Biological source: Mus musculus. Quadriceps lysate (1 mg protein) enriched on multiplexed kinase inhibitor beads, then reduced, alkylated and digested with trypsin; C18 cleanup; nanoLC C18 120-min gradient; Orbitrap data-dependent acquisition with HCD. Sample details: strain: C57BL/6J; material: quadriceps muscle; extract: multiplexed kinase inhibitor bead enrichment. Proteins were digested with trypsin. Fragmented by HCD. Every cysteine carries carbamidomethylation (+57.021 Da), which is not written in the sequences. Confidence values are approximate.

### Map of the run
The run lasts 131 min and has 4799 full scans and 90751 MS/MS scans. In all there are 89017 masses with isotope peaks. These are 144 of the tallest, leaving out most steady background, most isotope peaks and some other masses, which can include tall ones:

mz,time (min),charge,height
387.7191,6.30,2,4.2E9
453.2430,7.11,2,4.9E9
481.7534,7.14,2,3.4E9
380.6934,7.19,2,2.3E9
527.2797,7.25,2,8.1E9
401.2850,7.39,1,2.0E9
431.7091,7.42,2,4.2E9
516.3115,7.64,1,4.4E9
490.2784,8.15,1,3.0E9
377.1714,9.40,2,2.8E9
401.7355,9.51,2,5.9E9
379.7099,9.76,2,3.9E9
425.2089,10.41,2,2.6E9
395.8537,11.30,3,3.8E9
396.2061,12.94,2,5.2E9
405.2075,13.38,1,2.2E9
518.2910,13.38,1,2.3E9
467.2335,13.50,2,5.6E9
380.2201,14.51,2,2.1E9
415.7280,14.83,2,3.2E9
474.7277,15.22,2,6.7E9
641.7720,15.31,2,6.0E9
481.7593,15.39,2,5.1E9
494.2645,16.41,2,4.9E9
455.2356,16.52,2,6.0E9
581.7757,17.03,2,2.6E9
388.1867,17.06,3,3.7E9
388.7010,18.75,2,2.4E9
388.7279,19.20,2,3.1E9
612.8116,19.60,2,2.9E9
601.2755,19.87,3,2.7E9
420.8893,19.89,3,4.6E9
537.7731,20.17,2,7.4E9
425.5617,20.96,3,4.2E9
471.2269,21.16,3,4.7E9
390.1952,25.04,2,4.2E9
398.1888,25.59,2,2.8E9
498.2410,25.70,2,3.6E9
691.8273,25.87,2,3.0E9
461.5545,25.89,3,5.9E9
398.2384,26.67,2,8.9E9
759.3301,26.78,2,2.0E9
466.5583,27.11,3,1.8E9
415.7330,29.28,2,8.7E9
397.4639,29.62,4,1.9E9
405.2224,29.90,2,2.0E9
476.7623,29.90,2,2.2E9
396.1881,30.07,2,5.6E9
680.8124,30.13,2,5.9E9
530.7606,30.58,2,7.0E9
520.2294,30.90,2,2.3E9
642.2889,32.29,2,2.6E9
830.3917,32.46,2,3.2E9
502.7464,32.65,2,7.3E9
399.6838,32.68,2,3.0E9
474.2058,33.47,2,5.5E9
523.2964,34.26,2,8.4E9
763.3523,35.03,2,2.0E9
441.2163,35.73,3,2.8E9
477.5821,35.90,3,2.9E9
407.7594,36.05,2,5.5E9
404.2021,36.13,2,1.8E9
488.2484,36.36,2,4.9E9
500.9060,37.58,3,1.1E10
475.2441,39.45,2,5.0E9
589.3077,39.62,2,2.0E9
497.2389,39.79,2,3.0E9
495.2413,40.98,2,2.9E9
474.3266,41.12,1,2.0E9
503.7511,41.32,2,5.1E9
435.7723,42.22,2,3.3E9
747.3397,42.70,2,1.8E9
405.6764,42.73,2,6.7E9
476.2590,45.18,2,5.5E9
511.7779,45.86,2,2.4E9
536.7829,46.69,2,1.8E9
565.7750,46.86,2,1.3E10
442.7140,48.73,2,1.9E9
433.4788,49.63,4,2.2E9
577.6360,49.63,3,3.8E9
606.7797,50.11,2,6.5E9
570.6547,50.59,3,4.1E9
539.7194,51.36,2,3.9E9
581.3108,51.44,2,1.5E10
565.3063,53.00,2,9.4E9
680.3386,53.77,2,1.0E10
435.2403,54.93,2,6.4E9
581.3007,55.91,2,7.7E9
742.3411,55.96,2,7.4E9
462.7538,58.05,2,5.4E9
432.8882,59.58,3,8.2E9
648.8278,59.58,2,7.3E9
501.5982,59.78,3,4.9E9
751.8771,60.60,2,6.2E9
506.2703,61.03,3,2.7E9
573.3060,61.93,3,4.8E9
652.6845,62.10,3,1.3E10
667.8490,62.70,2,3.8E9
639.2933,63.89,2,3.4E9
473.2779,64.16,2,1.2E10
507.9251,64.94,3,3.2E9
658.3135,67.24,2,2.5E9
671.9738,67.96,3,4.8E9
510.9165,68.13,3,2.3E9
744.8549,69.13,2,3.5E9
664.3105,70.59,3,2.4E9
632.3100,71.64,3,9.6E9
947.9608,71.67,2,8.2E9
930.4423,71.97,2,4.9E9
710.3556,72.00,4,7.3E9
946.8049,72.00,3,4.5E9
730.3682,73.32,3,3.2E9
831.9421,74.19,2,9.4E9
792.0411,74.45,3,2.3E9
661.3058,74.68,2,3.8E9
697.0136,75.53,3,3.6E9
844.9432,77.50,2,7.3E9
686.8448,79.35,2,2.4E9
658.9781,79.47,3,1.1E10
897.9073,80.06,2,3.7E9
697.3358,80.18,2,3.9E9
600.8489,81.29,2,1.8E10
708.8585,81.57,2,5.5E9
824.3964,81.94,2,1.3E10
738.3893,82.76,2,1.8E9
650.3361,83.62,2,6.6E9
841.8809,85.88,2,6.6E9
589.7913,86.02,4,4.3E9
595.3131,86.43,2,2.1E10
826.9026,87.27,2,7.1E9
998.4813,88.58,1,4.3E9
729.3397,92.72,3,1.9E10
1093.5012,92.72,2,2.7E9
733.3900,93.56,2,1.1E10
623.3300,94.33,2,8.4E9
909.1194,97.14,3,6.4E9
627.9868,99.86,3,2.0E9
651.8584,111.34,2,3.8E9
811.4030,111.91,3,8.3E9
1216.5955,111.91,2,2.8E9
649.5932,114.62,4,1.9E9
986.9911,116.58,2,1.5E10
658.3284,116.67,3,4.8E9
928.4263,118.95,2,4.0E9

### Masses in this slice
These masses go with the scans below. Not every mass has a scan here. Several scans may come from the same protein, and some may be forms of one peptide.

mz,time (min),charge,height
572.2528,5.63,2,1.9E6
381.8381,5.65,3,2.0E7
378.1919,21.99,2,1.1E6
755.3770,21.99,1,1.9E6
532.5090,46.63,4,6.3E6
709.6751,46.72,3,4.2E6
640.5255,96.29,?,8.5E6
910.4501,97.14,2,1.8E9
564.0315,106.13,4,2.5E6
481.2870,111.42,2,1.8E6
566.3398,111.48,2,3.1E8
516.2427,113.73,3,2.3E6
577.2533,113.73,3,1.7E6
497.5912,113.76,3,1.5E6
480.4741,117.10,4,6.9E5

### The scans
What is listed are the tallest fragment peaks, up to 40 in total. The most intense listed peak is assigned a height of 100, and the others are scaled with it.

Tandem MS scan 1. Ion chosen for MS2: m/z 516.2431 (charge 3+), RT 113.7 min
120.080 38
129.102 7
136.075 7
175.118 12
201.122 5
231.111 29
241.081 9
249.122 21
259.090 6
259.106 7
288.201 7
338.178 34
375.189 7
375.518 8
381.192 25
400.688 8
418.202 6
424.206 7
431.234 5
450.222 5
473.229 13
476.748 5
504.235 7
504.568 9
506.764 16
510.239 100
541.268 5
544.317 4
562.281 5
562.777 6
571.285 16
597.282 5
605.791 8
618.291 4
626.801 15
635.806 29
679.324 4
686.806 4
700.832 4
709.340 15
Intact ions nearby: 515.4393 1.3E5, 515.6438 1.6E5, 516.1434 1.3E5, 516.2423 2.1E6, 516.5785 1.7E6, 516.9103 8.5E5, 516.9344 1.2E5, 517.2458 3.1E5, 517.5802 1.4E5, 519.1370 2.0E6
Interpreted peaks: nothing assigned
Shortlist: no peptide assigned

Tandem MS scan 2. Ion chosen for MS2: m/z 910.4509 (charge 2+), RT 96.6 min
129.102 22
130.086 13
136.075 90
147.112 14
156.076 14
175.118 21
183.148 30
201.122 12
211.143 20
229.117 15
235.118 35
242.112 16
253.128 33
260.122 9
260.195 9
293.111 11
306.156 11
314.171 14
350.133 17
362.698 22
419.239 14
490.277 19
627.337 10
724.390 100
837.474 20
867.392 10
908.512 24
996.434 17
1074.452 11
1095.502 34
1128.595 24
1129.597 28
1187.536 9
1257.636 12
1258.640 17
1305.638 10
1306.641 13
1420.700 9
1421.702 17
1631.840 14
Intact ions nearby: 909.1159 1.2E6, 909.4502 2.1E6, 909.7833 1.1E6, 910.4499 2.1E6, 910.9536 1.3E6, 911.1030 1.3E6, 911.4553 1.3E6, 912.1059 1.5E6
Interpreted peaks:
147.112: y1
260.195: y2
1074.452: b10
1187.536: b11
129.102: y1-18
130.086: y1-17
Shortlist:
1. KGSGEEEEIDIMELLK (very likely)
Source protein: Titin (Ttn, A2ASS6)

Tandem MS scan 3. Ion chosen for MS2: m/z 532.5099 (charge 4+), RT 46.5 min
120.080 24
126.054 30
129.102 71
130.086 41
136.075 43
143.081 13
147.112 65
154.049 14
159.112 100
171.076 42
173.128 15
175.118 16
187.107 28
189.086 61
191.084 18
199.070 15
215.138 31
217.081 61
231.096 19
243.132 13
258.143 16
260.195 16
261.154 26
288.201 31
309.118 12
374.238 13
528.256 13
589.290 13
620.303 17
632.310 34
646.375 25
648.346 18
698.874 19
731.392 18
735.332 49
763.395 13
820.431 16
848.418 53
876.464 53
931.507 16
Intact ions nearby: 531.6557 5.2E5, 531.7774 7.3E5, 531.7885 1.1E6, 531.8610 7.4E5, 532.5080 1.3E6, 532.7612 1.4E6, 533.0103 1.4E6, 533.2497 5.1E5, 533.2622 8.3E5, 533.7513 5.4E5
Interpreted peaks:
147.112: y1
648.346: y10(2+)
698.874: y11(2+)
763.395: y12(2+)
129.102: y1-18
130.086: y1-17
258.143: y2-18
199.070: b2-17
528.256: p-17(4+)
Shortlist:
1. QSQEEETHRLEIEELEK (very likely)
Source protein: Titin (Ttn, A2ASS6)

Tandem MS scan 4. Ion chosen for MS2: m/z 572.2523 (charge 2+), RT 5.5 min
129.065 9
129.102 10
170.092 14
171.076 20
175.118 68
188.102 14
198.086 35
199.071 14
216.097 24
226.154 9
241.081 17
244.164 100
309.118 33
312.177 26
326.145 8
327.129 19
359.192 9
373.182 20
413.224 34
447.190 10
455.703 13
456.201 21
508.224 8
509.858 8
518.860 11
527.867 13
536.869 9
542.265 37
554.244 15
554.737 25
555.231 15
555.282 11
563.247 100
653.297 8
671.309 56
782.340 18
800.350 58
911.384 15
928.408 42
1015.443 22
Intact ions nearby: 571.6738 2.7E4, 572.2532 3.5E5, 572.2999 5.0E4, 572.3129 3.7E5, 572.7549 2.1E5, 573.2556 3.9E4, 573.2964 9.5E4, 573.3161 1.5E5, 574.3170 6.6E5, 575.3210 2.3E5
Interpreted peaks:
175.118: y1
312.177: y2
413.224: y3
542.265: y4
671.309: y5
800.350: y6
928.408: y7
1015.443: y8
508.224: y8(2+)
216.097: b2
653.297: y5-18
782.340: y6-18
911.384: y7-17
455.703: y7-18(2+)
198.086: b2-18
199.071: b2-17
326.145: b3-18
327.129: b3-17
188.102: a2
563.247: p-18(2+)
Shortlist:
1. QSQEEETHR (near certain)
Source protein: Titin (Ttn, A2ASS6)

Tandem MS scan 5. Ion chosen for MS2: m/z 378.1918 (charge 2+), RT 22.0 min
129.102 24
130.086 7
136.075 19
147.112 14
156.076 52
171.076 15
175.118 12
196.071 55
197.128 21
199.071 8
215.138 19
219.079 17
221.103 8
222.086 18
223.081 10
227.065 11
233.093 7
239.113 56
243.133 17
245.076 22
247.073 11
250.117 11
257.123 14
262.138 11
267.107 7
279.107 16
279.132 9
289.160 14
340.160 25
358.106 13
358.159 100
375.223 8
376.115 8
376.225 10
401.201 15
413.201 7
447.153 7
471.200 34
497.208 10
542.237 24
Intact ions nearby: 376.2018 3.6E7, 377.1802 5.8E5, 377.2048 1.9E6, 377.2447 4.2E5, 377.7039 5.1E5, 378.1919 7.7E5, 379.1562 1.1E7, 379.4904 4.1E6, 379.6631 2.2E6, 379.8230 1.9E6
Interpreted peaks:
175.118: y1
289.160: y3
197.128: a2
Shortlist:
1. [Gln->pyro-Glu]-QLNQGGR (very likely)
Source protein: Titin (Ttn, A2ASS6)

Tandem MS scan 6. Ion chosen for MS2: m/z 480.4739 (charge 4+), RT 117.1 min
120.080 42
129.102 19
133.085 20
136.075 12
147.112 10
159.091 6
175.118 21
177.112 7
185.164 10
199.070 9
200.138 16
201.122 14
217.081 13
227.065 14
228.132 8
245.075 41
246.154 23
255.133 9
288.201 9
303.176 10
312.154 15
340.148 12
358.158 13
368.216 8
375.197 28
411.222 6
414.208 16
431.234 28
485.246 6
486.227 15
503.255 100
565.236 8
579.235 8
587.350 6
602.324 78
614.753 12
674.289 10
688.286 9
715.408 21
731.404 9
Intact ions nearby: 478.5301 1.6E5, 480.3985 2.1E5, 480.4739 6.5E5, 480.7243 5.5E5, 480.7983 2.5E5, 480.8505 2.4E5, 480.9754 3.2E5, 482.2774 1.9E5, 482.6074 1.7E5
Interpreted peaks:
175.118: y1
303.176: y2
431.234: y3
245.075: b2
579.235: b9(2+)
614.753: b10(2+)
688.286: b11(2+)
414.208: y3-17
227.065: b2-18
217.081: a2
120.080: immonium F
Shortlist:
1. DEKEFEELVAFIQQR plus a calcium ion in place of two protons (+37.947 Da), site not determined (very likely)
Source protein: Titin (Ttn, A2ASS6)

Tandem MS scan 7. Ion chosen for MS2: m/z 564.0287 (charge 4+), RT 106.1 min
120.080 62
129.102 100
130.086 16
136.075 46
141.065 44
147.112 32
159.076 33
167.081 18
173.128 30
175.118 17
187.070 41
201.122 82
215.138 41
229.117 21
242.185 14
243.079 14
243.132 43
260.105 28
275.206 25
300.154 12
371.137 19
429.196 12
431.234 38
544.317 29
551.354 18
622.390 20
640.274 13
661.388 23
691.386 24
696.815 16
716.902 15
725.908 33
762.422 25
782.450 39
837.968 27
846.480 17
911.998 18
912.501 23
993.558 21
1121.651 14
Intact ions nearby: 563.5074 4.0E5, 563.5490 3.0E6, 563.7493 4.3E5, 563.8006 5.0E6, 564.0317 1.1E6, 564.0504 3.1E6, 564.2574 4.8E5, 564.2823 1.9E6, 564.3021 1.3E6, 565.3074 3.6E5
Interpreted peaks:
175.118: y1
431.234: y3
544.317: y4
691.386: y5
762.422: y6
640.274: b10(2+)
696.815: b11(2+)
120.080: immonium F
Shortlist:
1. SERDEKEFEELVAFIQQR (very likely)
Source protein: Titin (Ttn, A2ASS6)

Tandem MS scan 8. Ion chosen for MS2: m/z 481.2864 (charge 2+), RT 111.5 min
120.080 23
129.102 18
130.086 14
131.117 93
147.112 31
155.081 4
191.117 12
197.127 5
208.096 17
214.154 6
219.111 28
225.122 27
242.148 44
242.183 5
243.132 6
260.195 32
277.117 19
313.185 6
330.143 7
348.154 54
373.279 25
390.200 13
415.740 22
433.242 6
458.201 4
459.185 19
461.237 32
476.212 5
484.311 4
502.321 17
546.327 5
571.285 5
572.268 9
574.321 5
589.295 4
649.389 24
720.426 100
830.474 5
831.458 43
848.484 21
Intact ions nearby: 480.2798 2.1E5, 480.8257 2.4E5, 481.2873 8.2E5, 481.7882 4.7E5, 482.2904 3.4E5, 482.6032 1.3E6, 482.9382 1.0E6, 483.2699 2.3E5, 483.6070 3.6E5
Interpreted peaks:
147.112: y1
260.195: y2
373.279: y3
502.321: y4
649.389: y5
720.426: y6
848.484: y7
242.148: b2
313.185: b3
589.295: b5
129.102: y1-18
130.086: y1-17
242.183: y2-18
484.311: y4-18
830.474: y7-18
831.458: y7-17
415.740: y7-18(2+)
225.122: b2-17
571.285: b5-18
572.268: b5-17
214.154: a2
191.117: int AF-28
219.111: int AF
243.132: int EL
277.117: int FE
330.143: int AFE-18
348.154: int AFE
390.200: int FEL
461.237: int AFEL
476.212: int QAFE
120.080: immonium F
Shortlist:
1. LQAFELLK (near certain)
Source protein: Titin (Ttn, A2ASS6)

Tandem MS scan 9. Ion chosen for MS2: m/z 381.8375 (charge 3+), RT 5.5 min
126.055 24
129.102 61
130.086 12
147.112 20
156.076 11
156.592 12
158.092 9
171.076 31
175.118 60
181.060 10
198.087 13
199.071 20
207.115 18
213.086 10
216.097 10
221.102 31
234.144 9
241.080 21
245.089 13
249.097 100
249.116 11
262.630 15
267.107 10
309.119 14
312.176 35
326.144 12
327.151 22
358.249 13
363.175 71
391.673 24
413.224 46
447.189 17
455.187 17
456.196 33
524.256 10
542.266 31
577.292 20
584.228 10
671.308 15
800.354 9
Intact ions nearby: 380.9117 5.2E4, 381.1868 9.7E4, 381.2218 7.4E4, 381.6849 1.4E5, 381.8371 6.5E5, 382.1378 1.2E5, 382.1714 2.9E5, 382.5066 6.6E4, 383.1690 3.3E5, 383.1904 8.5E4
The same neutral mass as scan 4, in a different charge state and at about the same time. The peaks in common include that scan's b2, y1, y2, y3, y4, y5 and y6.
Interpreted peaks:
175.118: y1
312.176: y2
156.592: y2(2+)
413.224: y3
207.115: y3(2+)
542.266: y4
671.308: y5
800.354: y6
216.097: b2
158.092: y1-17
524.256: y4-18
262.630: y4-18(2+)
327.151: y5-18(2+)
391.673: y6-18(2+)
456.196: y7-17(2+)
198.087: b2-18
199.071: b2-17
326.144: b3-18
455.187: b4-18
584.228: b5-18
Shortlist:
1. QSQEEETHR (near certain)
Source protein: Titin (Ttn, A2ASS6)

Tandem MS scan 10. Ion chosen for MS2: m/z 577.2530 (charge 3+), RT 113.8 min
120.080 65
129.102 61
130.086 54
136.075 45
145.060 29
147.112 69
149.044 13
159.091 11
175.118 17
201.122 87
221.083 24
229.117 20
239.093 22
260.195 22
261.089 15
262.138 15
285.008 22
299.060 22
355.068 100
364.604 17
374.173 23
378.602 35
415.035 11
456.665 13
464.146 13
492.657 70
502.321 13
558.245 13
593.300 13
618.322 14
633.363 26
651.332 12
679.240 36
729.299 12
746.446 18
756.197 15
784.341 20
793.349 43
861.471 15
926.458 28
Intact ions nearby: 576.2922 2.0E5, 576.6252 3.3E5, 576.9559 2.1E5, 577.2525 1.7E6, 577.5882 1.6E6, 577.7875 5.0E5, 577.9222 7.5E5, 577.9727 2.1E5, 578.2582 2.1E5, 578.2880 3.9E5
Interpreted peaks:
147.112: y1
260.195: y2
502.321: y4
633.363: y5
746.446: y6
861.471: y7
793.349: y13(2+)
558.245: y14(3+)
145.060: b2
756.197: b7
129.102: y1-18
130.086: y1-17
784.341: y13-18(2+)
374.173: int IME
Shortlist:
1. GSGEEEEIDIMELLK plus a calcium ion in place of two protons (+37.947 Da), site not determined (very likely)
Source protein: Titin (Ttn, A2ASS6)

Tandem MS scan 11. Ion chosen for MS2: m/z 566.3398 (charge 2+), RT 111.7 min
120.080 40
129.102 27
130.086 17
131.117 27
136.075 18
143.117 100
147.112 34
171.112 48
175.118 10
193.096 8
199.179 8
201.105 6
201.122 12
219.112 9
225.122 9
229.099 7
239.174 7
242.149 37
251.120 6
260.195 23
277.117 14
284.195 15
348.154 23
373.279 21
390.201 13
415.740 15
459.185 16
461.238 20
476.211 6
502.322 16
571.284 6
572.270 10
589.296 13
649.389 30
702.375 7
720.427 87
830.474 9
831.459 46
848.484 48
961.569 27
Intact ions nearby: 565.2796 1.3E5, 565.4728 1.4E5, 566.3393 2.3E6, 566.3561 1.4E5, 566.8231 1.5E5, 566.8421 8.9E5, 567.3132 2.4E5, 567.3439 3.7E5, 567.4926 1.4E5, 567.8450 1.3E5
Against scan 8, this peptide measures about 170.11 Da heavier. Recurring here: that scan's y1, y2, y3, y4, y5, y6 and y7.
Interpreted peaks:
147.112: y1
260.195: y2
373.279: y3
502.322: y4
649.389: y5
720.427: y6
848.484: y7
961.569: y8
171.112: b2
284.195: b3
129.102: y1-18
130.086: y1-17
830.474: y7-18
831.459: y7-17
415.740: y7-18(2+)
143.117: a2
219.112: int AF
242.149: int LQ
277.117: int FE
348.154: int AFE
390.201: int FEL
461.238: int AFEL
476.211: int QAFE
120.080: immonium F
Shortlist:
1. GLLQAFELLK (near certain)
Source protein: Titin (Ttn, A2ASS6)

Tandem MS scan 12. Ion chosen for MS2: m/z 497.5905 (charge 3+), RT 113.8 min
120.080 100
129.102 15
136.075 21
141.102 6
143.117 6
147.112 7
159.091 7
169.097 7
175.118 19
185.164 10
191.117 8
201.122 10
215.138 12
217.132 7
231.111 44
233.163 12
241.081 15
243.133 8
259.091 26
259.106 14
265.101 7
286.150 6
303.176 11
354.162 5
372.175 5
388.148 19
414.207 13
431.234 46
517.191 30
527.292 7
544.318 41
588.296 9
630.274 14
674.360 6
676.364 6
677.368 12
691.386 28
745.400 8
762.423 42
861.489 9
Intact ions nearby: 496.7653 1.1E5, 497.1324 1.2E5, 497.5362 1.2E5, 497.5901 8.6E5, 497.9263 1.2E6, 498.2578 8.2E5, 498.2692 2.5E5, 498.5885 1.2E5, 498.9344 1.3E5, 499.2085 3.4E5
Interpreted peaks:
175.118: y1
303.176: y2
431.234: y3
544.318: y4
691.386: y5
762.423: y6
861.489: y7
517.191: b4
630.274: b5
286.150: y2-17
414.207: y3-17
527.292: y4-17
674.360: y5-17
745.400: y6-17
259.106: b2-18
388.148: b3-18
241.081: int EE[Dehydrated]
354.162: int EE[Dehydrated]L
120.080: immonium F
Shortlist:
1. EFEE[Dehydrated]LVAFIQQR (toss-up)
2. EFE[Dehydrated]ELVAFIQQR (long shot)
3. E[Dehydrated]FEELVAFIQQR (long shot)
Source protein: Titin (Ttn, A2ASS6)

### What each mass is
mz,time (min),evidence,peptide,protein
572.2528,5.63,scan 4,QSQEEETHR,Ttn
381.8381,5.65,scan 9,QSQEEETHR,Ttn
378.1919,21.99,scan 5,[Gln->pyro-Glu]-QLNQGGR,Ttn
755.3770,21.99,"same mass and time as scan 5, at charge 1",[Gln->pyro-Glu]-QLNQGGR,Ttn
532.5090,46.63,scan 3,QSQEEETHRLEIEELEK,Ttn
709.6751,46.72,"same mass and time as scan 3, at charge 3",QSQEEETHRLEIEELEK,Ttn
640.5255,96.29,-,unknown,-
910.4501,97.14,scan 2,KGSGEEEEIDIMELLK,Ttn
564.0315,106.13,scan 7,SERDEKEFEELVAFIQQR,Ttn
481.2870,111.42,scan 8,LQAFELLK,Ttn
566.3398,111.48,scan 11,GLLQAFELLK,Ttn
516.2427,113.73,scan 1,unknown,-
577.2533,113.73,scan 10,GSGEEEEIDIMELLK with a calcium ion in place of two protons (+37.947 Da) (unlocalised),Ttn
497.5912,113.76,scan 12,EFEE[Dehydrated]LVAFIQQR (site uncertain),Ttn
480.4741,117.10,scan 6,DEKEFEELVAFIQQR + a calcium ion in place of two protons (+37.947 Da) (site open),Ttn

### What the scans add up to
- Scans 2, 3, 4, 5, 6, 7, 8, 9, 10, 11 and 12: 10 peptides of Titin (Ttn, A2ASS6). These scans cover residues 9382-9388, 9457-9472 and 9493-9537 of its 35213 residues.